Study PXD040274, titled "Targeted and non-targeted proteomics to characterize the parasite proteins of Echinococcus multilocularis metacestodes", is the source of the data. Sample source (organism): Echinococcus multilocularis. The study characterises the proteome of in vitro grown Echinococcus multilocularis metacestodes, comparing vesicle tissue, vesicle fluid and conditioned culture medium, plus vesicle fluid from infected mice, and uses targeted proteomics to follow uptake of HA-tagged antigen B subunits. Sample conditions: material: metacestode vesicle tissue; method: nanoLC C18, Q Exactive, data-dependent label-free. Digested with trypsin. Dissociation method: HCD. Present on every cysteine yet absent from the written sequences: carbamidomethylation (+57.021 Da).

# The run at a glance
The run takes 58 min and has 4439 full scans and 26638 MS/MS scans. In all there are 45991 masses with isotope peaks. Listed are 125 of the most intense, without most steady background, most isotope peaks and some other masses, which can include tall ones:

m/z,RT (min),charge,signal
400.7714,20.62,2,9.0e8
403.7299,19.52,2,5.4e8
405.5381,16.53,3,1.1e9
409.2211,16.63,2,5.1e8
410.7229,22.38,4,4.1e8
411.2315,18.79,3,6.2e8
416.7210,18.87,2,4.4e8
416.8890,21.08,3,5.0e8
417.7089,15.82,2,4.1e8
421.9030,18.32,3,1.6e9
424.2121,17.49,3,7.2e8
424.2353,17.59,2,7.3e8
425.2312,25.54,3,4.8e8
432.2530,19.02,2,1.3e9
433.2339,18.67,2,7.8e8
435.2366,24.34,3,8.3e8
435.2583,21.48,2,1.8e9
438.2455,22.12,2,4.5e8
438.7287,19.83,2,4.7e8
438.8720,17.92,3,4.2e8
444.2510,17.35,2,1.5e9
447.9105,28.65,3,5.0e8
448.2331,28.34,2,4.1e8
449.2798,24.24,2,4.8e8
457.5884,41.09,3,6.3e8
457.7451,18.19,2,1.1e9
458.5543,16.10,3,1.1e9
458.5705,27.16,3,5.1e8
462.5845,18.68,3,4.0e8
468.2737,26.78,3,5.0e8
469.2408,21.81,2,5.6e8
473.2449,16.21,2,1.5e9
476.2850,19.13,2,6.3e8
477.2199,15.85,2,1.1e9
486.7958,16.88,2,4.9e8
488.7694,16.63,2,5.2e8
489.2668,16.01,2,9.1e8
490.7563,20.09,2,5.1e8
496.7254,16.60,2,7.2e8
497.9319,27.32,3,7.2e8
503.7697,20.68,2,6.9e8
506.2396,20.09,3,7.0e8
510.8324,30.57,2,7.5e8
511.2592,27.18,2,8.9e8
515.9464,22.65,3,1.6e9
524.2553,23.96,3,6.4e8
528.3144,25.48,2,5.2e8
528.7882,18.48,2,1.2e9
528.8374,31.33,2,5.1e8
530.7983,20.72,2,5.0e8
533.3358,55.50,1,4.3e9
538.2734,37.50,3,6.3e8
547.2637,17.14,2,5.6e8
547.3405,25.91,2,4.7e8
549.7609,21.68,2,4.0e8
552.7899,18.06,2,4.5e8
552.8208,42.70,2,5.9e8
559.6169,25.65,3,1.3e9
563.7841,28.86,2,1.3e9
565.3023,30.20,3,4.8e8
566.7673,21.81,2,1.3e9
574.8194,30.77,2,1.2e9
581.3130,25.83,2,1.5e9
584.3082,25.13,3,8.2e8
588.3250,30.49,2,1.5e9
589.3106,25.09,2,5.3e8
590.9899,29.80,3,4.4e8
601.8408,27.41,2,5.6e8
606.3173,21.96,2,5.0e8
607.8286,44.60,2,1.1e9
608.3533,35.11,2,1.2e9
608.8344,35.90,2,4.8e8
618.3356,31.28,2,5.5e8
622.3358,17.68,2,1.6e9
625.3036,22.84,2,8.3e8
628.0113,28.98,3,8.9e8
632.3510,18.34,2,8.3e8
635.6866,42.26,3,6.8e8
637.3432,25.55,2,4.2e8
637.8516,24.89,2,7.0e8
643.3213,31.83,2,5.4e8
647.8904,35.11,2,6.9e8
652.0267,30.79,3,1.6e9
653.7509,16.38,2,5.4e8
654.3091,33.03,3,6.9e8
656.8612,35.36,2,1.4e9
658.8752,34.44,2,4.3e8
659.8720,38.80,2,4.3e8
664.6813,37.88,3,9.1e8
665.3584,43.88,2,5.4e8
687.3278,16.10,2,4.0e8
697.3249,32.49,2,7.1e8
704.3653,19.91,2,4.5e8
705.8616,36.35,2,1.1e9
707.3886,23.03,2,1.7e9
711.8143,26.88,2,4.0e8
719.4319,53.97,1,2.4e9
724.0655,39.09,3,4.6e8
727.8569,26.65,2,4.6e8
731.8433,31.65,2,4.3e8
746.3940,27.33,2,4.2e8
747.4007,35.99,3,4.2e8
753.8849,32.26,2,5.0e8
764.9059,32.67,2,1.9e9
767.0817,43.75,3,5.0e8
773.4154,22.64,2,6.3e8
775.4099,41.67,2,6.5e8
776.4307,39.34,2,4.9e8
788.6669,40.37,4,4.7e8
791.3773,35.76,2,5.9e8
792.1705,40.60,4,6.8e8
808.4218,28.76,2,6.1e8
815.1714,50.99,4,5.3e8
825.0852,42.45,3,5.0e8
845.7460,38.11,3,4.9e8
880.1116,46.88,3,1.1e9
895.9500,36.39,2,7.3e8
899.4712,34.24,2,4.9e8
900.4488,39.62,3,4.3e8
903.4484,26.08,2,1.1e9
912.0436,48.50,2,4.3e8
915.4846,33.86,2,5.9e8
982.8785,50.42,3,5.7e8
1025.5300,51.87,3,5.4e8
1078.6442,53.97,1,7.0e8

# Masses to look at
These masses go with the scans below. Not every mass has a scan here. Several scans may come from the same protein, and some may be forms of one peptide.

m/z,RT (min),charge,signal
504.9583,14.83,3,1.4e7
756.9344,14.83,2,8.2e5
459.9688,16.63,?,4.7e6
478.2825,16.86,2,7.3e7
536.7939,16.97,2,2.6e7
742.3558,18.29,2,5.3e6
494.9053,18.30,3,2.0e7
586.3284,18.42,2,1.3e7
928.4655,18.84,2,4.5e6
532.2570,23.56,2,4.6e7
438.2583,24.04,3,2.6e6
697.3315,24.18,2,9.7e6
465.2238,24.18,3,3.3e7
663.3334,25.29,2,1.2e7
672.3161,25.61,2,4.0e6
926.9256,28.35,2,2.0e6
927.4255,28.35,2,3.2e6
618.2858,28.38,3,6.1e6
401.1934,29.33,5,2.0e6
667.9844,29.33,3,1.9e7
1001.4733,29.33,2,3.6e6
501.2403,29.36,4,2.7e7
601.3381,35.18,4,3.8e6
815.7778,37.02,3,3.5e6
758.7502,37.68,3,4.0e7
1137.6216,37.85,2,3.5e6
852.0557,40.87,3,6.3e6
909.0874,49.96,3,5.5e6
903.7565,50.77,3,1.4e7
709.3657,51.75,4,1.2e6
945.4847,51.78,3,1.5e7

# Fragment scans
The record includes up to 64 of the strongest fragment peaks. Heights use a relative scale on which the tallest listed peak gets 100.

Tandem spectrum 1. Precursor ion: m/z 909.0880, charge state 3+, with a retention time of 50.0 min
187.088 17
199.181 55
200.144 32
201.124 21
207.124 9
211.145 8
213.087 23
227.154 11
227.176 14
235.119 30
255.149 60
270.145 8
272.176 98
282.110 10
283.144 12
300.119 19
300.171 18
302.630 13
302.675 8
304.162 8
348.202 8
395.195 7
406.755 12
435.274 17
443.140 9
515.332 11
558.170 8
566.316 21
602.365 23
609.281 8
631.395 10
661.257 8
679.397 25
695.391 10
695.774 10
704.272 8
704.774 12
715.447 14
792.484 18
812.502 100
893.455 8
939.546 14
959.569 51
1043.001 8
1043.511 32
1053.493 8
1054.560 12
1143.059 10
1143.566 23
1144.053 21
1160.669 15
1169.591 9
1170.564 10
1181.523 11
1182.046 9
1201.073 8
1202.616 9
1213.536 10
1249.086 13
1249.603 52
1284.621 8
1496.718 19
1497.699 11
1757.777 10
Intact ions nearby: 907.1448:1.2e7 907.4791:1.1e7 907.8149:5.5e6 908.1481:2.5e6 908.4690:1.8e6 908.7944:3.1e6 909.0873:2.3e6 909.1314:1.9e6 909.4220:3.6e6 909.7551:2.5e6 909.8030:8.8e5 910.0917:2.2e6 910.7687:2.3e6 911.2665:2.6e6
First choice: WLSSM[Oxidation]PHLTCPDDDDFLLMFLR
Certainty: high
Peak assignments:
272.176,a2
300.171,b2
348.202,internal-PHL
435.274,y3
443.140,internal-PDDD
558.170,internal-PDDDD
566.316,y4
609.281,internal-PHLTC
679.397,y5
792.484,y6
939.546,y7
1054.560,y8
1169.591,y9
1213.536,y20²⁺
1284.621,y10
1496.718,y12
1757.777,y14

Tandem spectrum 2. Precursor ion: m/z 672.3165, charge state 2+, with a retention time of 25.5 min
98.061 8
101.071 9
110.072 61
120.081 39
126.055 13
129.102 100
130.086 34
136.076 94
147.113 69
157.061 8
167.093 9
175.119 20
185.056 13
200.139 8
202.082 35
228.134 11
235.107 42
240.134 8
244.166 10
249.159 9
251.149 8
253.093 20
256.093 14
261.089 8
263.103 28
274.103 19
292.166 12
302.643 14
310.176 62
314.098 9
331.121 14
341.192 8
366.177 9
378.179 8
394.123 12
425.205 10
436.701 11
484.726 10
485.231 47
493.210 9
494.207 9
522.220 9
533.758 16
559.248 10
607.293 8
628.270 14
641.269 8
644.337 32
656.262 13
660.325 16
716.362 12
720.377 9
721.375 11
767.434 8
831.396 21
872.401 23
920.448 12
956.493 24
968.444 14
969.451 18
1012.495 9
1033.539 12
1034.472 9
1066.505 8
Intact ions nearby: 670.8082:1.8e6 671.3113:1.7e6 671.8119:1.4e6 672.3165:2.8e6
First choice: DFLHDYKDYK
Certainty: high
Peak assignments:
110.072,immonium H
120.081,immonium F
129.102,y1-H2O
130.086,y1-NH3
136.076,immonium Y
147.113,y1
235.107,a2
251.149,internal-LH
253.093,internal-HD
263.103,b2
292.166,y2-H2O
310.176,y2
366.177,internal-LHD
425.205,y3
484.726,y7²⁺
522.220,internal-DYKD
628.270,b5
716.362,y5
831.396,y6
968.444,y7
1034.472,b8

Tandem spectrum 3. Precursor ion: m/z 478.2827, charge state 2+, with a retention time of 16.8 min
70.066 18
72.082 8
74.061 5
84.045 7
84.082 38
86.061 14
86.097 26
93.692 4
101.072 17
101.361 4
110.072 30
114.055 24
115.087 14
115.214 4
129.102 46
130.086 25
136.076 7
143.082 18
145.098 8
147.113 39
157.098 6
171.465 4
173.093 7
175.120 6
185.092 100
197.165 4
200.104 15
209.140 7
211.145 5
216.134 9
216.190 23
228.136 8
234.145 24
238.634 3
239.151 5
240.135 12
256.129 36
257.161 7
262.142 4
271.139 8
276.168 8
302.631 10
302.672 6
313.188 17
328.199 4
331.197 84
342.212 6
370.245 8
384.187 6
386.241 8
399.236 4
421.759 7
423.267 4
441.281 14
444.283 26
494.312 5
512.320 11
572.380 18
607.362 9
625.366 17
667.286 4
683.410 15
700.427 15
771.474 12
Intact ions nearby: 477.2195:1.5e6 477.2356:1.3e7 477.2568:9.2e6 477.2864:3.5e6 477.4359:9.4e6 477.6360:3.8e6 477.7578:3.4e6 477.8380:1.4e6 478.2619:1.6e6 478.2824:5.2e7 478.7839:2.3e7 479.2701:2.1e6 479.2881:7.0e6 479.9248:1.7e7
First choice: [Acetyl]-AAAQKLPSK
Certainty: high
Peak assignments:
70.066,immonium P
84.045,immonium Q-NH3
84.082,immonium K-NH3
86.061,a1
86.097,immonium L/I
101.072,immonium Q
114.055,b1
115.087,internal-AA-CO
129.102,y1-H2O
130.086,y1-NH3
143.082,internal-AA
147.113,y1
157.098,a2
185.092,b2
200.104,internal-AQ
211.145,internal-LP
216.134,y2-H2O
228.136,a3
234.145,y2
256.129,b3
257.161,internal-QK
271.139,internal-AAQ
313.188,b6²⁺
328.199,internal-AQK
331.197,y3
342.212,y6-NH3²⁺
370.245,internal-QKL
384.187,b4
386.241,y7²⁺
399.236,internal-AAQK
421.759,y8²⁺
441.281,internal-AQKL
444.283,y4
572.380,y5
607.362,b6-H2O
625.366,b6
683.410,y6-NH3
771.474,y7

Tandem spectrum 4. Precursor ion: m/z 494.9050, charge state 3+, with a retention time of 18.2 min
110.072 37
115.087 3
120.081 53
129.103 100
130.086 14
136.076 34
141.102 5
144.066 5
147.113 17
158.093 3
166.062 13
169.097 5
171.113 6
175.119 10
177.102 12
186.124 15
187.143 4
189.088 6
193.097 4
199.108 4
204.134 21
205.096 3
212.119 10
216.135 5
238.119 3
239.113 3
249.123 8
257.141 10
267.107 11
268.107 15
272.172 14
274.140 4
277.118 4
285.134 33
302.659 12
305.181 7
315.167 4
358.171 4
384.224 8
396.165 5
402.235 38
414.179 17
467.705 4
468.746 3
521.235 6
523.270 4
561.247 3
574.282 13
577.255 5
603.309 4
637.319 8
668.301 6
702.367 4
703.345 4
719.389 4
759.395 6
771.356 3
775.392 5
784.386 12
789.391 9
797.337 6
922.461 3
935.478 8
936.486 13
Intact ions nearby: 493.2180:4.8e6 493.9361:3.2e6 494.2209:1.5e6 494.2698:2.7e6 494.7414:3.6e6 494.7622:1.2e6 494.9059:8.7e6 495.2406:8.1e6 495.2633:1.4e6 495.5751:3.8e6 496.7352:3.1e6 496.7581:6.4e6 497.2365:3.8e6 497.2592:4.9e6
First choice: FHEFYGKGDPTGK
Certainty: high
Peak assignments:
110.072,immonium H
120.081,immonium F
129.103,y1-H2O
130.086,y1-NH3
136.076,immonium Y
147.113,y1
171.113,internal-PT-CO
186.124,y2-H2O
199.108,internal-PT
204.134,y2
239.113,internal-HE-CO
249.123,internal-EF-CO
257.141,a2
267.107,internal-HE
277.118,internal-EF
285.134,b2
305.181,y3
358.171,internal-GKGD
384.224,y4-H2O
396.165,b3-H2O
402.235,y4
414.179,b3
561.247,b4
574.282,y6
759.395,y8
922.461,y9

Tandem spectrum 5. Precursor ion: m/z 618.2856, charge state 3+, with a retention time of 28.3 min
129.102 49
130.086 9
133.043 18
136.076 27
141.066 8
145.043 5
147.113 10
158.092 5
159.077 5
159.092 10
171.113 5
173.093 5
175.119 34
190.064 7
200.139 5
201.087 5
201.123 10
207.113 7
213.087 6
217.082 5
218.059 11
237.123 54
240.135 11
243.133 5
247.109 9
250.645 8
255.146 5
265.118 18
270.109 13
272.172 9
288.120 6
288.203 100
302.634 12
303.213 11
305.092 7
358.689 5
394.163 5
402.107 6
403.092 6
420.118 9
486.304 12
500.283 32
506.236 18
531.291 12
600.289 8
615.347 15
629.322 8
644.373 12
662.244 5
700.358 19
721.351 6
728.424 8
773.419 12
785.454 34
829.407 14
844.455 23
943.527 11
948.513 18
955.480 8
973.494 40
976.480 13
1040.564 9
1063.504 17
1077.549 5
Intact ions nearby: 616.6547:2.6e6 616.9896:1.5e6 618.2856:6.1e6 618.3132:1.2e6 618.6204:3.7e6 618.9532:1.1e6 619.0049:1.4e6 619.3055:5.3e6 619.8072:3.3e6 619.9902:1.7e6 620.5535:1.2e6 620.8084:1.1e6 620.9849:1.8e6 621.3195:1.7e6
First choice: CGSDIEKSFEAEPDLR
Certainty: high
Peak assignments:
133.043,a1
158.092,y1-NH3
175.119,y1
190.064,a2
218.059,b2
250.645,y4²⁺
288.203,y2
305.092,b3
402.107,b4-H2O
420.118,b4
500.283,y4
629.322,y5
662.244,b6
700.358,y6
829.407,y7
976.480,y8
1063.504,y9

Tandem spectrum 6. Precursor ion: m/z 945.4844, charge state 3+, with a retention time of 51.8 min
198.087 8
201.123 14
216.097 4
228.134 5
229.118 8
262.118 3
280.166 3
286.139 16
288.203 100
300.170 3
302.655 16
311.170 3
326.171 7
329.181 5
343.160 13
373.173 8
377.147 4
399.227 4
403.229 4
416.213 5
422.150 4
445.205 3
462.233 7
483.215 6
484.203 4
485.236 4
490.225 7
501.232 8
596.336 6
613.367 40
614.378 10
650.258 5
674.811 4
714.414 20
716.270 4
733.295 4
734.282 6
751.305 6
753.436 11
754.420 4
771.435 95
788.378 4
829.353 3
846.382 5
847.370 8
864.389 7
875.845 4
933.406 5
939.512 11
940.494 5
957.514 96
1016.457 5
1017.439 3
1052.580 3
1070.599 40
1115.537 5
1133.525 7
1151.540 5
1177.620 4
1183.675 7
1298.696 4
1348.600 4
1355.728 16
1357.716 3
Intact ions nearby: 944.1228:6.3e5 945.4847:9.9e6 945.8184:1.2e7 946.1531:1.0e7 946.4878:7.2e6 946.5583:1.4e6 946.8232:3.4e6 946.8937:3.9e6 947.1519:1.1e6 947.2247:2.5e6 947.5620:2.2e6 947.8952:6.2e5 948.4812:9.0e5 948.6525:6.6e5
First choice: LDNFCTLSTVQSIGDIIWGTPLDLR
Certainty: high
Peak assignments:
198.087,internal-QS-H2O
201.123,a2
216.097,internal-QS
228.134,internal-VQ
229.118,b2
262.118,internal-NF
286.139,internal-IGD
288.203,y2
300.170,internal-IW
311.170,internal-TVQ-H2O
326.171,internal-PLD
329.181,internal-TVQ
343.160,b3
373.173,internal-SIGD
377.147,internal-DNF
403.229,y3
416.213,internal-STVQ
422.150,internal-NFC
462.233,a4
490.225,b4
596.336,y5-NH3
613.367,y5
650.258,b5
714.414,y6
733.295,b6-H2O
734.282,b6-NH3
751.305,b6
771.435,y7
846.382,b7-H2O
847.370,b7-NH3
864.389,b7
933.406,b8-H2O
939.512,y8-H2O
940.494,y8-NH3
957.514,y8
1052.580,y9-H2O
1070.599,y9
1133.525,b10-H2O
1151.540,b10
1183.675,y10
1298.696,y11
1348.600,b12-H2O
1355.728,y12

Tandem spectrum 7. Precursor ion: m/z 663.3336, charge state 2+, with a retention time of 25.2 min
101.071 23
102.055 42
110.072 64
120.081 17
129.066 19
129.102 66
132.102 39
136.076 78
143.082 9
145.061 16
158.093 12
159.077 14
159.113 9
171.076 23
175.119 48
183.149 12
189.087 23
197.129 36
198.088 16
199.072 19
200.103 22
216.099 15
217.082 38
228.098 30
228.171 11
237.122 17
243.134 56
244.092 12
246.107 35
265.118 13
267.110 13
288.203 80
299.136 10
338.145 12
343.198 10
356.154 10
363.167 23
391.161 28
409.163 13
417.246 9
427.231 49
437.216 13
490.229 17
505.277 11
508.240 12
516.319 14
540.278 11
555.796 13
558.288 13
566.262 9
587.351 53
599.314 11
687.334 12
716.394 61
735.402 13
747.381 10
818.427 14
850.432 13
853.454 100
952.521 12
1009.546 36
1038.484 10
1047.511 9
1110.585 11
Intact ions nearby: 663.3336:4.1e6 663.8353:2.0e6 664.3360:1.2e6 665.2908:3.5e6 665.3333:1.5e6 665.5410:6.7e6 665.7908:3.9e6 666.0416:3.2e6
First choice: SGTYVKVDQSEI
Certainty: high
Peak assignments:
101.071,immonium Q
102.055,immonium E
132.102,y1
136.076,immonium Y
145.061,b2
228.098,b3-H2O
243.134,y2-H2O
246.107,b3
343.198,internal-KVD
391.161,b4-H2O
490.229,b5-H2O
508.240,b5
735.402,b7
818.427,y7
850.432,b8
1047.511,b10-H2O

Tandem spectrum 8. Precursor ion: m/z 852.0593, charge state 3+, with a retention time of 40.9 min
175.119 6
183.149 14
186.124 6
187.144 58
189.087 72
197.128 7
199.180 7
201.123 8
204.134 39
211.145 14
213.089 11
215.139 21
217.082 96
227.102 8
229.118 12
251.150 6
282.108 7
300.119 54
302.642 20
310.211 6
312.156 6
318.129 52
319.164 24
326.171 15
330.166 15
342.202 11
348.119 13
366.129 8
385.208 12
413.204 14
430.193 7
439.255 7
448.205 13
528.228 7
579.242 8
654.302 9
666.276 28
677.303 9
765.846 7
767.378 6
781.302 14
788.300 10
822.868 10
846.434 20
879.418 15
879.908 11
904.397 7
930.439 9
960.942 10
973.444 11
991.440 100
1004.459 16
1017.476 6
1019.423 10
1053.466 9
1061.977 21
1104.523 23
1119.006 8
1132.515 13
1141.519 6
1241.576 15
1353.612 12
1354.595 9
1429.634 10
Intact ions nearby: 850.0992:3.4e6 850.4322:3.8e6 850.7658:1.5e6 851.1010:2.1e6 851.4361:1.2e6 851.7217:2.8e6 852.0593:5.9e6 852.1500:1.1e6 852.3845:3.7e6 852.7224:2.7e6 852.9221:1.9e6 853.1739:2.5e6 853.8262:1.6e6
First choice: SETLDSYLNTGMHLPLDSMEDGK selected as M+1
Certainty: high
Peak assignments:
183.149,internal-LP-CO
186.124,y2-H2O
187.144,internal-TL-CO
189.087,a2
197.128,internal-TL-H2O
201.123,internal-LD-CO
204.134,y2
211.145,internal-LP
215.139,internal-TL
217.082,b2
229.118,internal-LD
251.150,internal-HL
300.119,b3-H2O
312.156,internal-TLD-H2O
318.129,b3
319.164,y3
326.171,internal-PLD
330.166,internal-TLD
348.119,internal-SME
366.129,internal-DSY
413.204,b4-H2O
430.193,y4-H2O
439.255,internal-LPLD
448.205,y4
528.228,b5-H2O
579.242,y5
666.276,y6
765.846,y14²⁺
781.302,y7
822.868,y15²⁺
879.418,y16²⁺
960.942,y17²⁺
973.444,y9-H2O
991.440,y9
1004.459,y18²⁺
1053.466,b19²⁺
1061.977,y19²⁺
1104.523,y10
1241.576,y11
1354.595,y12-H2O
1429.634,y13

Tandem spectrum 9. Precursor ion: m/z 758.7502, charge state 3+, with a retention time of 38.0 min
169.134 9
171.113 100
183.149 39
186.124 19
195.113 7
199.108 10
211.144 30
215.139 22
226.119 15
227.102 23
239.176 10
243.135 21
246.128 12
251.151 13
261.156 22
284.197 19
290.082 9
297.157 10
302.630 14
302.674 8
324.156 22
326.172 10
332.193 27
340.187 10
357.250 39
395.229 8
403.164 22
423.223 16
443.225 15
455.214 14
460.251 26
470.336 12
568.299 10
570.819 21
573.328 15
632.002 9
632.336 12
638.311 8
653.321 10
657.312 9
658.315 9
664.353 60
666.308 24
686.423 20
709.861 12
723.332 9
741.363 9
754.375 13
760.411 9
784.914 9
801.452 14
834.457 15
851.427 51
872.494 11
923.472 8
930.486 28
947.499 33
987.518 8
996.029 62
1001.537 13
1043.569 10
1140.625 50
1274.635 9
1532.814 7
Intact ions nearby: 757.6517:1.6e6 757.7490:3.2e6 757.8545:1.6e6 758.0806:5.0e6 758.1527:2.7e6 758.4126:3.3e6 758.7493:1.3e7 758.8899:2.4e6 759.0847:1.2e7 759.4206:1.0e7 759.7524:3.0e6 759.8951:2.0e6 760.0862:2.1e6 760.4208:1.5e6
First choice: AVLPPEVGGEGKPLEDLIQANK
Certainty: high
Peak assignments:
171.113,b2
183.149,internal-LP-CO
186.124,internal-GK
195.113,internal-PP
199.108,internal-PE-CO
211.144,internal-LP
215.139,internal-LE-CO
227.102,internal-PE
243.135,internal-LE
261.156,y2
284.197,b3
324.156,internal-PPE
326.172,internal-PEV
332.193,y3
340.187,internal-PLE
423.223,internal-PPEV
443.225,y4-NH3
455.214,internal-PLED
460.251,y4
568.299,internal-PLEDL
570.819,y10²⁺
573.328,y5
664.353,y19³⁺
686.423,y6
784.914,y15²⁺
801.452,y7
834.457,y16²⁺
930.486,y8
947.499,y18²⁺
987.518,y19-NH3²⁺
996.029,y19²⁺
1043.569,y9
1140.625,y10

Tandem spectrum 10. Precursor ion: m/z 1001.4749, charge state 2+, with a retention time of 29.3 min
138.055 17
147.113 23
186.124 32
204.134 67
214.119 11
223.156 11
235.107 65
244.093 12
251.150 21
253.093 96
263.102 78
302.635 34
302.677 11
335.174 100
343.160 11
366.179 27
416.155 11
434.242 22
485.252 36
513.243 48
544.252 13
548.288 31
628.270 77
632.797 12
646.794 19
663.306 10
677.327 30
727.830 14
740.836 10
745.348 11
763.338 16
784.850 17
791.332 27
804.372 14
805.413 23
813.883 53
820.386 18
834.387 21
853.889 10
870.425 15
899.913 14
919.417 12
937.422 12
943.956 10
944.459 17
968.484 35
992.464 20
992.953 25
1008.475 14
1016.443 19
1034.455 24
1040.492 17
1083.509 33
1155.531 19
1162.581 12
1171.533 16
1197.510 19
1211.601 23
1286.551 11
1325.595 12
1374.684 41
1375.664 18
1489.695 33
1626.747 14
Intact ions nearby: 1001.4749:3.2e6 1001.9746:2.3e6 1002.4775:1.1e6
Against scan 2, this peptide measures about 658.32 Da heavier. Shared peaks include scan 2's b2, b5, b8 and y1. Moved by the same mass: that scan's y2 to 968.484 (y8 here), y3 to 1083.509 (y9 here), y5 to 1374.684 (y11 here), y6 to 1489.695 (y12 here), y7 to 1626.747 (y13 here).
First choice: DFLHDYKDYKENVMGK
Certainty: high
Peak assignments:
147.113,y1
186.124,y2-H2O
204.134,y2
214.119,internal-NV
223.156,internal-LH-CO
235.107,a2
244.093,internal-EN
251.150,internal-LH
253.093,internal-HD
263.102,b2
335.174,y3
343.160,internal-ENV
366.179,internal-LHD
416.155,internal-HDY
434.242,y4
485.252,a4
513.243,b4
544.252,internal-HDYK
548.288,y5
628.270,b5
663.306,b10²⁺
677.327,y6
727.830,b11²⁺
745.348,y12²⁺
763.338,a6
784.850,b12²⁺
791.332,b6
805.413,y7
813.883,y13²⁺
834.387,b13²⁺
870.425,y14²⁺
899.913,b14²⁺
919.417,b7
943.956,y15²⁺
944.459,y15²⁺ M+1
968.484,y8
992.464,prec-H2O²⁺
992.953,prec-NH3²⁺
1016.443,b8-H2O
1034.455,b8
1083.509,y9
1197.510,b9
1211.601,y10
1325.595,b10
1374.684,y11
1489.695,y12
1626.747,y13

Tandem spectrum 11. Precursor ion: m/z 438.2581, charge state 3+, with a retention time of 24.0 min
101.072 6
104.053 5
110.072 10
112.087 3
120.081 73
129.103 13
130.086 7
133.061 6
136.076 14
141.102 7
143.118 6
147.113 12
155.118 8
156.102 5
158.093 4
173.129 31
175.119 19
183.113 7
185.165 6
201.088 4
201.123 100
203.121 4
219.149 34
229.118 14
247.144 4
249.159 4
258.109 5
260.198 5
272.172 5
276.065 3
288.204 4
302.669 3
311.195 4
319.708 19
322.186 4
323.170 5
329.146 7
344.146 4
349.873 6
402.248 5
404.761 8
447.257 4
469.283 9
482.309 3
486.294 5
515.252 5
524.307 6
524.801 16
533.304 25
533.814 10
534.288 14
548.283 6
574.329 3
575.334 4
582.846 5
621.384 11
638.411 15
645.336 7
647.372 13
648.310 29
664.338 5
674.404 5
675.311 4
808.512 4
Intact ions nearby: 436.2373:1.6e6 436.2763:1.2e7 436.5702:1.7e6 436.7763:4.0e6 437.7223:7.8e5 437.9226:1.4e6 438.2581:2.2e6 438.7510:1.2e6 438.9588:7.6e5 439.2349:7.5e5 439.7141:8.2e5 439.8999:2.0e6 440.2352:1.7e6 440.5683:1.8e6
First choice: FVQEAVPLRPR selected as M+1
Certainty: high
Peak assignments:
101.072,immonium Q
112.087,immonium R-NH3
120.081,immonium F
158.093,y1-NH3
175.119,y1
219.149,a2
247.144,b2
272.172,y2
311.195,y5-NH3²⁺
319.708,y5²⁺
329.146,internal-QEA
404.761,y7²⁺
469.283,y8²⁺
524.307,y9-H2O²⁺
524.801,y9-NH3²⁺
574.329,y10-NH3²⁺
582.846,y10²⁺
621.384,y5-NH3
638.411,y5
808.512,y7

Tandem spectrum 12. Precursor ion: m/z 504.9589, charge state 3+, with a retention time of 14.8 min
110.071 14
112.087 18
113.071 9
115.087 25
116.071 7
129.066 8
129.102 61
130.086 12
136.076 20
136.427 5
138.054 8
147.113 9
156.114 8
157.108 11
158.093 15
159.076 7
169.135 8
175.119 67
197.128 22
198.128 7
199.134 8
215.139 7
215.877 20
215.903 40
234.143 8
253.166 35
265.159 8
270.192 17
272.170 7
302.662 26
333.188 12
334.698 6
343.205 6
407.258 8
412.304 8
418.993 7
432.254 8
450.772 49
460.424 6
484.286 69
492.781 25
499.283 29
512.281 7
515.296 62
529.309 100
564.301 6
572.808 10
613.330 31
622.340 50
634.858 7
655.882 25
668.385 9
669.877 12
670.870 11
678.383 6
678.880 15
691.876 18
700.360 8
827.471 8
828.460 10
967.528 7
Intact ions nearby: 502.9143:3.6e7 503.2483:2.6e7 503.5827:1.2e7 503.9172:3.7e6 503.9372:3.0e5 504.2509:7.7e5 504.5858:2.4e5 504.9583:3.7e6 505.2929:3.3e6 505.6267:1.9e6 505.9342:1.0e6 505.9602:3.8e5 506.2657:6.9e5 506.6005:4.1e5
First choice: IRVDESKRPVSAR
Certainty: high
Peak assignments:
112.087,immonium R-NH3
157.108,y1-H2O
158.093,y1-NH3
159.076,internal-SA
169.135,internal-PV-CO
175.119,y1
197.128,internal-PV
253.166,b2-NH3
265.159,y5²⁺
270.192,b2
333.188,y3
334.698,y6-NH3²⁺
343.205,y6²⁺
407.258,y7²⁺
432.254,y4
450.772,y8²⁺
484.286,b4
492.781,b8²⁺
499.283,prec-NH3³⁺
512.281,y5-NH3
515.296,y9²⁺
529.309,y5
564.301,y10-NH3²⁺
572.808,y10²⁺
613.330,b5
622.340,y11²⁺
668.385,y6-NH3
669.877,b12²⁺
691.876,y12-NH3²⁺
700.360,b6
828.460,b7
967.528,b8-NH3

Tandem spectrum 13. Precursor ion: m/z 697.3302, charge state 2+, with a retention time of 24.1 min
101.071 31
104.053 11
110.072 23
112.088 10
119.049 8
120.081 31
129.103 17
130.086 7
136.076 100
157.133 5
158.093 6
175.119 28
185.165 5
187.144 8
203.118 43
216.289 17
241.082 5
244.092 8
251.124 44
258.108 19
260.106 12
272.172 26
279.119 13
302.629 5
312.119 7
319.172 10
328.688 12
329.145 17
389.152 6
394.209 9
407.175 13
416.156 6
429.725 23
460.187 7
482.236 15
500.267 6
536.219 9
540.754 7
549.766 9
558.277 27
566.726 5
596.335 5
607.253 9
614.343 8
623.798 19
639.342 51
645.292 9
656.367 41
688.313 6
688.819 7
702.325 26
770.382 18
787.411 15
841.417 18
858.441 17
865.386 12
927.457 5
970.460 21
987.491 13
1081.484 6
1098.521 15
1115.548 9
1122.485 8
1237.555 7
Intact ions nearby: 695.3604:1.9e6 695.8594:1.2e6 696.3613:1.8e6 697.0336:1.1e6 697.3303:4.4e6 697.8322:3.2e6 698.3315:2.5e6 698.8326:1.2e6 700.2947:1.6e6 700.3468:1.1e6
First choice: FMQEAMPMRPR
Certainty: high
Peak assignments:
101.071,immonium Q
104.053,immonium M
112.088,immonium R-NH3
120.081,immonium F
158.093,y1-NH3
175.119,y1
251.124,a2
258.108,internal-QE
260.106,internal-MQ
272.172,y2
279.119,b2
328.688,y5²⁺
329.145,internal-QEA
389.152,internal-MQE
394.209,y6²⁺
407.175,b3
429.725,y7²⁺
460.187,internal-MQEA
536.219,b4
549.766,y9-NH3²⁺
558.277,y9²⁺
607.253,b5
623.798,y10²⁺
639.342,y5-NH3
656.367,y5
688.819,prec-NH3²⁺
770.382,y6-NH3
787.411,y6
841.417,y7-NH3
858.441,y7
970.460,y8-NH3
987.491,y8
1098.521,y9-NH3
1115.548,y9
1122.485,b9

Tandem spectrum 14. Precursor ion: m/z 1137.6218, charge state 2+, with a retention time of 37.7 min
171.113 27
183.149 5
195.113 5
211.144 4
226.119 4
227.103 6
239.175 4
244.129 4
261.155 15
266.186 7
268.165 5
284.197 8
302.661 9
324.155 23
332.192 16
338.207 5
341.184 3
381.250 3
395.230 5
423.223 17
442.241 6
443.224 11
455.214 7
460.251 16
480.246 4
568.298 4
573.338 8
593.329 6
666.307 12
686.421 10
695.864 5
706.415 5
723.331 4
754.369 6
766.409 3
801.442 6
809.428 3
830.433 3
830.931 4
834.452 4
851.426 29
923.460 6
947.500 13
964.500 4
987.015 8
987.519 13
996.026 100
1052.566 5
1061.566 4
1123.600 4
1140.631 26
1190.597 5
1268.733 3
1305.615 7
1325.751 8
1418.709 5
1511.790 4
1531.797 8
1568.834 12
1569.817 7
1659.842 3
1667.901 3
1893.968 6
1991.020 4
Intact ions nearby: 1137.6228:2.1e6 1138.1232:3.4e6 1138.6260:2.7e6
Same neutral mass as scan 9, at another charge and at about the same time. Shared peaks include scan 9's y4, y5, y6, y7, y10, y16²⁺, y18²⁺ and y19²⁺.
First choice: AVLPPEVGGEGKPLEDLIQANK
Certainty: high
Peak assignments:
171.113,b2
183.149,internal-LP-CO
195.113,internal-PP
211.144,internal-LP
227.103,internal-PE
244.129,y2-NH3
261.155,y2
266.186,b3-H2O
284.197,b3
324.155,internal-PPE
332.192,y3
381.250,b4
423.223,internal-PPEV
442.241,y4-H2O
443.224,y4-NH3
455.214,internal-PLED
460.251,y4
480.246,internal-PPEVG
568.298,internal-PLEDL
573.338,y5
686.421,y6
706.415,b7
801.442,y7
834.452,y16²⁺
947.500,y18²⁺
987.015,y19-H2O²⁺
987.519,y19-NH3²⁺
996.026,y19²⁺
1052.566,y20²⁺
1123.600,y10-NH3
1140.631,y10
1268.733,y11
1325.751,y12
1511.790,y14
1568.834,y15
1667.901,y16
1893.968,y18
1991.020,y19

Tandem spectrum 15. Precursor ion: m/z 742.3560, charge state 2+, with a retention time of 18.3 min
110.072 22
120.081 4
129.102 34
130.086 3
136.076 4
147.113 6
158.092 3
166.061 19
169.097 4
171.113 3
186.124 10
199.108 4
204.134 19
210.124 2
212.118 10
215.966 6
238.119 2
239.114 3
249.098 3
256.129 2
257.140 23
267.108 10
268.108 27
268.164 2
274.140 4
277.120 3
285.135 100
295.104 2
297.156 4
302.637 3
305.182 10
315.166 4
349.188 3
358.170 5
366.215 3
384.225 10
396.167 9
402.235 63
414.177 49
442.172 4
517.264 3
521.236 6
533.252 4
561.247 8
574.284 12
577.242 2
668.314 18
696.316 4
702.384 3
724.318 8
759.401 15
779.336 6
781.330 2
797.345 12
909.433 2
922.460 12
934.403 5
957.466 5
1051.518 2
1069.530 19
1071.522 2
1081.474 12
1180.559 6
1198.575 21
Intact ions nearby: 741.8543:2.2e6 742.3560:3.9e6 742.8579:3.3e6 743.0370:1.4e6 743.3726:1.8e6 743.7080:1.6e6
First choice: FHEFYGKGDPTGK selected as M+1
Certainty: high
Peak assignments:
110.072,immonium H
120.081,immonium F
129.102,y1-H2O
130.086,y1-NH3
136.076,immonium Y
147.113,y1
171.113,internal-PT-CO
186.124,y2-H2O
199.108,internal-PT
204.134,y2
238.119,internal-PTG-H2O
239.114,internal-HE-CO
249.098,internal-HE-H2O
256.129,internal-PTG
257.140,a2
267.108,internal-HE
277.120,internal-EF
285.135,b2
305.182,y3
349.188,internal-YGK
358.170,internal-GKGD
384.225,y4-H2O
396.167,b3-H2O
402.235,y4
414.177,b3
517.264,y5
533.252,a4
561.247,b4
574.284,y6
577.242,internal-HEFY
668.314,y12²⁺
702.384,y7
759.401,y8
781.330,b6
909.433,b7
922.460,y9
1051.518,y10-H2O
1069.530,y10
1081.474,b9
1180.559,y11-H2O
1198.575,y11

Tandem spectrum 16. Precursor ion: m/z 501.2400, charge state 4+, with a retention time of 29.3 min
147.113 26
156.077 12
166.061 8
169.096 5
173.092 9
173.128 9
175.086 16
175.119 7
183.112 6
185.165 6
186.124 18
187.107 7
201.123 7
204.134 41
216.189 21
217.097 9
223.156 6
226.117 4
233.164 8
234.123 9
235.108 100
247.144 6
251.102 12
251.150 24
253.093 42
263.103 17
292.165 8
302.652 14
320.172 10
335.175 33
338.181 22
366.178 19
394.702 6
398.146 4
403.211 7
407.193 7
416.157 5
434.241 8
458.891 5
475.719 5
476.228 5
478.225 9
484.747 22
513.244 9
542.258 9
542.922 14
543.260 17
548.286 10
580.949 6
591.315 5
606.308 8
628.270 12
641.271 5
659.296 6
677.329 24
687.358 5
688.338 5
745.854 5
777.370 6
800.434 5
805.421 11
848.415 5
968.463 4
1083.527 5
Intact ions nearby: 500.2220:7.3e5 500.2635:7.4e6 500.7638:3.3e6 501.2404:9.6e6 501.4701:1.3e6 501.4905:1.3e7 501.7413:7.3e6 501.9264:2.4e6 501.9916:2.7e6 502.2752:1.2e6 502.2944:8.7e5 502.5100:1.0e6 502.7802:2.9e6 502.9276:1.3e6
The same neutral mass as scan 10, in a different charge state and at about the same time. Shared peaks include that scan's y1, y2, y3, y4, y5, y6, y7 and y9.
First choice: DFLHDYKDYKENVMGK
Certainty: high
Peak assignments:
147.113,y1
186.124,y2-H2O
187.107,y2-NH3
204.134,y2
223.156,internal-LH-CO
235.108,a2
251.150,internal-LH
253.093,internal-HD
263.103,b2
292.165,internal-YK
335.175,y3
366.178,internal-LHD
394.702,y7-NH3²⁺
403.211,y7²⁺
407.193,internal-DYK
416.157,internal-HDY
434.241,y4
458.891,y11³⁺
476.228,y8-NH3²⁺
484.747,y8²⁺
513.244,b4
542.258,y9²⁺
542.922,y13³⁺
543.260,y13³⁺ M+1
548.286,y5
606.308,y10²⁺
628.270,b5
677.329,y6
805.421,y7
1083.527,y9

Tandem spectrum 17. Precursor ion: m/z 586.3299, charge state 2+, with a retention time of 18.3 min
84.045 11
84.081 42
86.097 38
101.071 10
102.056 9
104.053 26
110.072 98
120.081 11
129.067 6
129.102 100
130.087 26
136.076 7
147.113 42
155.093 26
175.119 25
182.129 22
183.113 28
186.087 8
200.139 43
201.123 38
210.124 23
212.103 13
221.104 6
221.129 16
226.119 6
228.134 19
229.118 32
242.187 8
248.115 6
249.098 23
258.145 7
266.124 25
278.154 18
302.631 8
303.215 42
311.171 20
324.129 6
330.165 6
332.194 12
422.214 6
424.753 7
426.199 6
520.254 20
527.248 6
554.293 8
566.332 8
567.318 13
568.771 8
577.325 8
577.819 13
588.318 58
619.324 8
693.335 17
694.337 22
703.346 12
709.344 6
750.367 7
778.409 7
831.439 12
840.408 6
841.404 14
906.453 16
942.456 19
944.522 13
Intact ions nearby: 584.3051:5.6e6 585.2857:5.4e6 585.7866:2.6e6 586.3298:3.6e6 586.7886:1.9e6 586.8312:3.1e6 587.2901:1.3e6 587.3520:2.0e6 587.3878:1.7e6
First choice: QVIKDPNVMK
Certainty: high
Peak assignments:
84.045,immonium Q-NH3
84.081,immonium K-NH3
86.097,immonium L/I
101.071,a1
104.053,immonium M
129.102,y1-H2O
130.087,y1-NH3
147.113,y1
200.139,a2
210.124,b2-H2O
228.134,b2
278.154,y2
311.171,internal-PNV
332.194,b6-H2O²⁺
426.199,internal-DPNV
566.332,b5-H2O
567.318,b5-NH3
577.325,prec-H2O²⁺
577.819,prec-NH3²⁺
588.318,y5
703.346,y6
778.409,b7-NH3
831.439,y7
944.522,y8

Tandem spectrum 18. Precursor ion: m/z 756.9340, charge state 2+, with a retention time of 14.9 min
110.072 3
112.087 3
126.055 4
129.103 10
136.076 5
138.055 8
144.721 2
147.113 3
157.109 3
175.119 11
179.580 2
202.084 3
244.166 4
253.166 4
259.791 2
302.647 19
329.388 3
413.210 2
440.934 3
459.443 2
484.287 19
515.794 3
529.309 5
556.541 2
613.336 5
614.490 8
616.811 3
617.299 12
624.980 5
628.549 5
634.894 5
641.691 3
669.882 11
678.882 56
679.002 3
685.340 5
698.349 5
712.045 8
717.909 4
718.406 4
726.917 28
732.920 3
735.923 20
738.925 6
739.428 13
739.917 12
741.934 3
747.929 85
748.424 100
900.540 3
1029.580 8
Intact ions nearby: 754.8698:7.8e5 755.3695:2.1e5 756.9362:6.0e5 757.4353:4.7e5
The same neutral mass as scan 12, in a different charge state and at about the same time. Shared peaks include scan 12's b4, b5, b12²⁺, y1 and y5.
First choice: IRVDESKRPVSAR
Certainty: fairly high
Peak assignments:
112.087,immonium R-NH3
157.109,y1-H2O
175.119,y1
253.166,b2-NH3
484.287,b4
529.309,y5
613.336,b5
669.882,b12²⁺
747.929,prec-H2O²⁺
748.424,prec-NH3²⁺
900.540,y8
1029.580,y9

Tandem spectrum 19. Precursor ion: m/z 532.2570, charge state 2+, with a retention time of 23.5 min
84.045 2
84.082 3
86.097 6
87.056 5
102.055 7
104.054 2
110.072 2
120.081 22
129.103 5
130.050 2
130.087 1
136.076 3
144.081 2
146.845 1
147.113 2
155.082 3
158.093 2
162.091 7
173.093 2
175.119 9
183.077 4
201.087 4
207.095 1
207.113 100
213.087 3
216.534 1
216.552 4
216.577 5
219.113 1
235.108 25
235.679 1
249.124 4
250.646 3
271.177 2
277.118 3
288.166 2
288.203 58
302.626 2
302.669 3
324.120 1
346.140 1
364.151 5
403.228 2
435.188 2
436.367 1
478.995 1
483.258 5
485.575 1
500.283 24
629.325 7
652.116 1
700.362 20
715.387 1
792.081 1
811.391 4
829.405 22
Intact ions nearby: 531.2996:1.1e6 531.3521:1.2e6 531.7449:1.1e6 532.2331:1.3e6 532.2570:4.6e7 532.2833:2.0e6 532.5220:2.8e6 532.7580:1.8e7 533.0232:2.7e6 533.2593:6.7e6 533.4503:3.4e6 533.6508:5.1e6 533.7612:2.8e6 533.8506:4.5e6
Against scan 5, the neutral mass is about 789.34 Da lighter. The peaks in common include scan 5's y1, y2, y4, y4²⁺, y5, y6 and y7.
First choice: SFEAEPDLR
Certainty: high
Peak assignments:
84.045,immonium E-H2O
86.097,immonium L/I
102.055,immonium E
120.081,immonium F
158.093,y1-NH3
173.093,internal-EA-CO
175.119,y1
183.077,internal-EA-H2O
201.087,internal-EA
207.113,a2
213.087,internal-PD
235.108,b2
249.124,internal-FE-CO
250.646,y4²⁺
271.177,y2-NH3
277.118,internal-FE
288.203,y2
346.140,b3-H2O
364.151,b3
403.228,y3
435.188,b4
483.258,y4-NH3
500.283,y4
629.325,y5
700.362,y6
811.391,y7-H2O
829.405,y7

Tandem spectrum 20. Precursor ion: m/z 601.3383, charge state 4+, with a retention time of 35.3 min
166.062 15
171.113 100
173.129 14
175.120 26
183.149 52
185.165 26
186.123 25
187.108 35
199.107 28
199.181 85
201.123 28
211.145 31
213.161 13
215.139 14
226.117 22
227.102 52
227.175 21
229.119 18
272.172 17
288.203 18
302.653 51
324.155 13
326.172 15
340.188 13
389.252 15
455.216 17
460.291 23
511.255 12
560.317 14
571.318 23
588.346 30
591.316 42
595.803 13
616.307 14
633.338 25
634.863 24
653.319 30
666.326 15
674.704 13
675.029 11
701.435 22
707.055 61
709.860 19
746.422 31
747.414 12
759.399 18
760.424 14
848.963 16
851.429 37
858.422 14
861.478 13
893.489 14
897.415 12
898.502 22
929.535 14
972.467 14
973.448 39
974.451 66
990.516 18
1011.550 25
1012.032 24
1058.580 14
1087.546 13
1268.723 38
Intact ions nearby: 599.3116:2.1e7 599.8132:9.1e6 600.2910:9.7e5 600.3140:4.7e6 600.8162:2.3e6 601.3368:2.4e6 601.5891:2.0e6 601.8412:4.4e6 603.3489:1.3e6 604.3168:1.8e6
Compared with scan 14, this peptide measures about 128.10 Da heavier. The peaks in common include that scan's b2. Shifted by that mass: that scan's y2 to 389.252 (y3 here), y3 to 460.291 (y4 here), y4 to 588.346 (y5 here), y5 to 701.435 (y6 here), y7 to 929.535 (y8 here).
First choice: AVLPPEVGGEGKPLEDLIQANKK
Certainty: high
Peak assignments:
171.113,b2
272.172,y7³⁺
324.155,internal-PPE
326.172,internal-PEV
340.188,internal-PLE
389.252,y3
455.216,internal-PLED
460.291,y4
571.318,y5-NH3
588.346,y5
634.863,y11²⁺
674.704,y19³⁺
701.435,y6
707.055,y20³⁺
848.963,y16²⁺
898.502,y17²⁺
929.535,y8
1011.550,y19²⁺
1058.580,y9
1268.723,y11
Likely also present: AYRELLFTTDPEFAK [z=3] - y5 591.316, b5 633.338, b6 746.422, b7 893.489

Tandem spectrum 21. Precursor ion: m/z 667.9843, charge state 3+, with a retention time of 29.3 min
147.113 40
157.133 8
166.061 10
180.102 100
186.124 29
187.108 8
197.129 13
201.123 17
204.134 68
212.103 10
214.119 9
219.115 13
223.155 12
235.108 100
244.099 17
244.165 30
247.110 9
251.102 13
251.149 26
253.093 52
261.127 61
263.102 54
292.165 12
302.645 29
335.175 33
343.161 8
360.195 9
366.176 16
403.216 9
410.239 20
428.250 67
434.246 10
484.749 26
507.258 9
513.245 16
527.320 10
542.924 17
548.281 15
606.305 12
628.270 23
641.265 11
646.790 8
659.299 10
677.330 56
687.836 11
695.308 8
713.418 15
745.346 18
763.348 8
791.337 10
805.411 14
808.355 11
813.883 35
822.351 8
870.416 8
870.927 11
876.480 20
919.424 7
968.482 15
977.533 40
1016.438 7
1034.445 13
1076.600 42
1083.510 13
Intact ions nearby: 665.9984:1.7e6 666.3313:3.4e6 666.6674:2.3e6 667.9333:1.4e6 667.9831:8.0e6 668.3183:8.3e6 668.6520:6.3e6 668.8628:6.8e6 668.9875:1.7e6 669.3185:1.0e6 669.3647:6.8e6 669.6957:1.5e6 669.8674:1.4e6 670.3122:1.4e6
The same neutral mass as scan 16, in a different charge state and at about the same time. Shared peaks include that scan's y5, y6, y7, y7²⁺, y8²⁺, y9, y10²⁺ and y13³⁺.
First choice: DFLHDYKDYKENVMGK
Certainty: high
Peak assignments:
147.113,y1
186.124,y2-H2O
187.108,y2-NH3
204.134,y2
214.119,internal-NV
223.155,internal-LH-CO
235.108,a2
251.149,internal-LH
253.093,internal-HD
263.102,b2
292.165,internal-YK
335.175,y3
343.161,internal-ENV
366.176,internal-LHD
403.216,y7²⁺
434.246,y4
484.749,y8²⁺
513.245,b4
542.924,y13³⁺
548.281,y5
606.305,y10²⁺
628.270,b5
677.330,y6
687.836,y11²⁺
745.346,y12²⁺
791.337,b6
805.411,y7
813.883,y13²⁺
870.416,y14²⁺
919.424,b7
968.482,y8
1016.438,b8-H2O
1034.445,b8
1083.510,y9

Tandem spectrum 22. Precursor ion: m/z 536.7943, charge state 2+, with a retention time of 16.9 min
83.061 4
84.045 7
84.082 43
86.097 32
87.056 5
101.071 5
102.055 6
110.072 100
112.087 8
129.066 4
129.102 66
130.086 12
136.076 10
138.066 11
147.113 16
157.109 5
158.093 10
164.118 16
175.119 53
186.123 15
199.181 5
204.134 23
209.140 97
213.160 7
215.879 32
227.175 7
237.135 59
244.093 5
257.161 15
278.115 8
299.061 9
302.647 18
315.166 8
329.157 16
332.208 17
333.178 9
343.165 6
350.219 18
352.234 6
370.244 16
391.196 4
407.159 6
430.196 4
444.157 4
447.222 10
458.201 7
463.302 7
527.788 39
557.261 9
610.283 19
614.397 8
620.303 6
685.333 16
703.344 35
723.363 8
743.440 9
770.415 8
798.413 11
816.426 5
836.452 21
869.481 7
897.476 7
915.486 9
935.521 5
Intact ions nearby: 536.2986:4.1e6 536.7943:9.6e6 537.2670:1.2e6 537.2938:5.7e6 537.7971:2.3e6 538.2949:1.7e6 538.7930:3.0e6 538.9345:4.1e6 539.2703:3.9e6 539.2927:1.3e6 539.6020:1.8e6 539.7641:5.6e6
First choice: HVIIYNEGK
Certainty: high
Peak assignments:
84.045,immonium E-H2O
84.082,immonium K-NH3
86.097,immonium L/I
87.056,immonium N
102.055,immonium E
110.072,immonium H
129.102,y1-H2O
130.086,y1-NH3
136.076,immonium Y
147.113,y1
186.123,y2-H2O
199.181,internal-II-CO
204.134,y2
209.140,a2
213.160,internal-VI
227.175,internal-II
237.135,b2
244.093,internal-NE
278.115,internal-YN
315.166,y3-H2O
332.208,b3-H2O
333.178,y3
350.219,b3
391.196,internal-IYN
407.159,internal-YNE
430.196,y4-NH3
447.222,y4
463.302,b4
527.788,prec-H2O²⁺
610.283,y5
723.363,y6
836.452,y7
935.521,y8

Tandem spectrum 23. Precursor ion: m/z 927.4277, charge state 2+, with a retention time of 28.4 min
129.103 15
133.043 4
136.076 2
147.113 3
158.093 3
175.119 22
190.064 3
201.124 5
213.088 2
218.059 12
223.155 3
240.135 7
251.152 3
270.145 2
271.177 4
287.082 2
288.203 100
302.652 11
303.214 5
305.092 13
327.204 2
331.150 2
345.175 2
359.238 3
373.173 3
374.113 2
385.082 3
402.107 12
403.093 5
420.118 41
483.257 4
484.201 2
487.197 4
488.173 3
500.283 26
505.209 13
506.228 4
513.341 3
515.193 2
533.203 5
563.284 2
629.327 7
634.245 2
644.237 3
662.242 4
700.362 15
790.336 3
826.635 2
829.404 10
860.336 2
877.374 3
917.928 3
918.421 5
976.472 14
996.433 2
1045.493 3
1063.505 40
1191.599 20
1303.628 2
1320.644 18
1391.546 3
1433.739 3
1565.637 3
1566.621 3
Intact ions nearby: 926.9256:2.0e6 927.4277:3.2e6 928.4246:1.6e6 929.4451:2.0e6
First choice: CGSDIEKSFEAEPDLR selected as M+1
Certainty: high
Peak assignments:
133.043,a1
158.093,y1-NH3
175.119,y1
190.064,a2
213.088,internal-PD
218.059,b2
271.177,y2-NH3
287.082,b3-H2O
288.203,y2
305.092,b3
345.175,internal-EKS
373.173,internal-GSDI
402.107,b4-H2O
420.118,b4
483.257,y4-NH3
500.283,y4
505.209,a5
515.193,b5-H2O
533.203,b5
629.327,y5
644.237,b6-H2O
662.242,b6
700.362,y6
790.336,b7
829.404,y7
877.374,b8
976.472,y8
1045.493,y9-H2O
1063.505,y9
1191.599,y10
1320.644,y11
1433.739,y12
1565.637,b14

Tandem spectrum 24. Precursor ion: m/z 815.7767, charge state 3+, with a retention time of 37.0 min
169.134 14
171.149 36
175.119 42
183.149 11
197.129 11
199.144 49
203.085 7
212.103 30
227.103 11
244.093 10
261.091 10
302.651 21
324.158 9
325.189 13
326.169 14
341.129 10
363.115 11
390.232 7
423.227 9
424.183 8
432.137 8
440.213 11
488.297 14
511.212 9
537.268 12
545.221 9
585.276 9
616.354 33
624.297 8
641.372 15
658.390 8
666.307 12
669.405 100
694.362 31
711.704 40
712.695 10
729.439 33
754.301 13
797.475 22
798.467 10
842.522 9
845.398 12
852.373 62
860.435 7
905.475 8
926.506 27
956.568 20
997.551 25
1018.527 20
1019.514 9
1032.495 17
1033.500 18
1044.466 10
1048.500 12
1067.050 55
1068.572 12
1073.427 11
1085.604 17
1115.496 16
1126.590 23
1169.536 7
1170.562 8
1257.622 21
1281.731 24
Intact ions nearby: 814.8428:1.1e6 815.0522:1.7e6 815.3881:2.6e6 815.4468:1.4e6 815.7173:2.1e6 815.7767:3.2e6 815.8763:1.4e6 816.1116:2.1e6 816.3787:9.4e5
First choice: VVLPPEVGGEGEPVENLIQANKR selected as M+1
Certainty: high
Peak assignments:
171.149,a2
175.119,y1
199.144,b2
244.093,internal-GGE
324.158,internal-PPE
326.169,internal-PEV
423.227,internal-PPEV
440.213,internal-PVEN
488.297,y4
537.268,internal-PPEVGG
616.354,y5
641.372,y11²⁺
711.704,y20³⁺
729.439,y6
842.522,y7
905.475,y17²⁺
956.568,y8
1018.527,y19²⁺
1067.050,y20²⁺
1068.572,y9-NH3
1085.604,y9
1126.590,b22-H2O²⁺
1281.731,y11

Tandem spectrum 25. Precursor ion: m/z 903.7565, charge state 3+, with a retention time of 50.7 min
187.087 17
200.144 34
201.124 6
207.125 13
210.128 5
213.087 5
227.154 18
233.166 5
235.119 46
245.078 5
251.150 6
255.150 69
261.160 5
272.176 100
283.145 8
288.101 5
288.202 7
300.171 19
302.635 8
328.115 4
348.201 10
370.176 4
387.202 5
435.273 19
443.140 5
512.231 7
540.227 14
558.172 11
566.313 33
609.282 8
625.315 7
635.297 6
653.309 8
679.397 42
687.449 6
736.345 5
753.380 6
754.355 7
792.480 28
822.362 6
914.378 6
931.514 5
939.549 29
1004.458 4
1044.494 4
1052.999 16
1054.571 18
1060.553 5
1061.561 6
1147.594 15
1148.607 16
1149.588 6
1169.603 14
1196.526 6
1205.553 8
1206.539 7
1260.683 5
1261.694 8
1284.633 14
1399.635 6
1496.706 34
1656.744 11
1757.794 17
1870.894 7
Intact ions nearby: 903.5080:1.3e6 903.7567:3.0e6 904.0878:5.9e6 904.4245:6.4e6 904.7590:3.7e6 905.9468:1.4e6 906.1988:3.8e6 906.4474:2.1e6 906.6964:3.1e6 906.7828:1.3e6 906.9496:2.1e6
Compared with scan 1, the neutral mass is about 15.99 Da lighter. Shared peaks include that scan's y5, y6, y7, y8, y9, y10, y12 and y14. Moved by the same mass, divided by the ion's charge: scan 1's y20²⁺ to 1205.553.
First choice: WLSSMPHLTCPDDDDFLLMFLR
Certainty: high
Peak assignments:
201.124,internal-LS
207.125,internal-PH-CO
213.087,internal-PD
233.166,internal-FL-CO
235.119,internal-PH
251.150,internal-HL
261.160,internal-FL
272.176,a2
288.202,y2
300.171,b2
328.115,internal-PDD
348.201,internal-PHL
387.202,b3
435.273,y3
443.140,internal-PDDD
512.231,internal-HLTC
558.172,internal-PDDDD
566.313,y4
609.282,internal-PHLTC
679.397,y5
792.480,y6
939.549,y7
1004.458,y16²⁺
1044.494,y17-NH3²⁺
1052.999,y17²⁺
1054.571,y8
1169.603,y9
1196.526,y20-H2O²⁺
1205.553,y20²⁺
1284.633,y10
1496.706,y12
1656.744,y13
1757.794,y14
1870.894,y15

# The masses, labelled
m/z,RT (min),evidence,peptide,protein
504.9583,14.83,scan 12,IRVDESKRPVSAR,Alpha tocopherol transfer protein (U6HVU4)
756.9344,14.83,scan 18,IRVDESKRPVSAR,Alpha tocopherol transfer protein (U6HVU4)
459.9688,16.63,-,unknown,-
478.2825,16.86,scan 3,[Acetyl]-AAAQKLPSK,Alpha tocopherol transfer protein (U6HVU4)
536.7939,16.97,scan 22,HVIIYNEGK,Alpha tocopherol transfer protein (U6HVU4)
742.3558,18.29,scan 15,FHEFYGKGDPTGK selected as M+1,Alpha tocopherol transfer protein (U6HVU4)
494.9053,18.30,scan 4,FHEFYGKGDPTGK,Alpha tocopherol transfer protein (U6HVU4)
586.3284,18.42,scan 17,QVIKDPNVMK,Alpha tocopherol transfer protein (U6HVU4)
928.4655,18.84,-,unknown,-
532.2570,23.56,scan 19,SFEAEPDLR,Alpha tocopherol transfer protein (U6HVU4)
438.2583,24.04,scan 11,FVQEAVPLRPR selected as M+1,a variant or close relative of Alpha tocopherol transfer protein (U6HVU4)
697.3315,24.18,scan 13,FMQEAMPMRPR,Alpha tocopherol transfer protein (U6HVU4)
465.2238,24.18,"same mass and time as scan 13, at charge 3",FMQEAMPMRPR,Alpha tocopherol transfer protein (U6HVU4)
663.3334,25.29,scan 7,SGTYVKVDQSEI,Alpha tocopherol transfer protein (U6HVU4)
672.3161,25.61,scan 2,DFLHDYKDYK,Alpha tocopherol transfer protein (U6HVU4)
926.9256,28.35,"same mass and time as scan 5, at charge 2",CGSDIEKSFEAEPDLR,Alpha tocopherol transfer protein (U6HVU4)
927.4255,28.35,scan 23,CGSDIEKSFEAEPDLR selected as M+1,Alpha tocopherol transfer protein (U6HVU4)
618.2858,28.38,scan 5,CGSDIEKSFEAEPDLR,Alpha tocopherol transfer protein (U6HVU4)
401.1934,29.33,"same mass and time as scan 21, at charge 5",DFLHDYKDYKENVMGK,Alpha tocopherol transfer protein (U6HVU4)
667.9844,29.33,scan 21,DFLHDYKDYKENVMGK,Alpha tocopherol transfer protein (U6HVU4)
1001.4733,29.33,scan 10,DFLHDYKDYKENVMGK,Alpha tocopherol transfer protein (U6HVU4)
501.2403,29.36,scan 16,DFLHDYKDYKENVMGK,Alpha tocopherol transfer protein (U6HVU4)
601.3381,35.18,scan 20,AVLPPEVGGEGKPLEDLIQANKK,Alpha tocopherol transfer protein (U6HVU4)
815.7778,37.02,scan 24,VVLPPEVGGEGEPVENLIQANKR selected as M+1,a variant or close relative of Alpha tocopherol transfer protein (U6HVU4)
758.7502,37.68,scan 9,AVLPPEVGGEGKPLEDLIQANK,Alpha tocopherol transfer protein (U6HVU4)
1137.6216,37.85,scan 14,AVLPPEVGGEGKPLEDLIQANK,Alpha tocopherol transfer protein (U6HVU4)
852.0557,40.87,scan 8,SETLDSYLNTGMHLPLDSMEDGK selected as M+1,Alpha tocopherol transfer protein (U6HVU4)
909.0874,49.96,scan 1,WLSSM[Oxidation]PHLTCPDDDDFLLMFLR,Alpha tocopherol transfer protein (U6HVU4)
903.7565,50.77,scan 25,WLSSMPHLTCPDDDDFLLMFLR,Alpha tocopherol transfer protein (U6HVU4)
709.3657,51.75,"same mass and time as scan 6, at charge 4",LDNFCTLSTVQSIGDIIWGTPLDLR,Alpha tocopherol transfer protein (U6HVU4)
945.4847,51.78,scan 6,LDNFCTLSTVQSIGDIIWGTPLDLR,Alpha tocopherol transfer protein (U6HVU4)

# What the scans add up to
- Scans 1, 2, 3, 4, 5, 6, 7, 8, 9, 10, 11, 12, 13, 14, 15, 16, 17, 18, 19, 20, 21, 22, 23, 24 and 25: 18 peptides of Alpha tocopherol transfer protein (EmuJ_000757800, U6HVU4) or of its close relatives.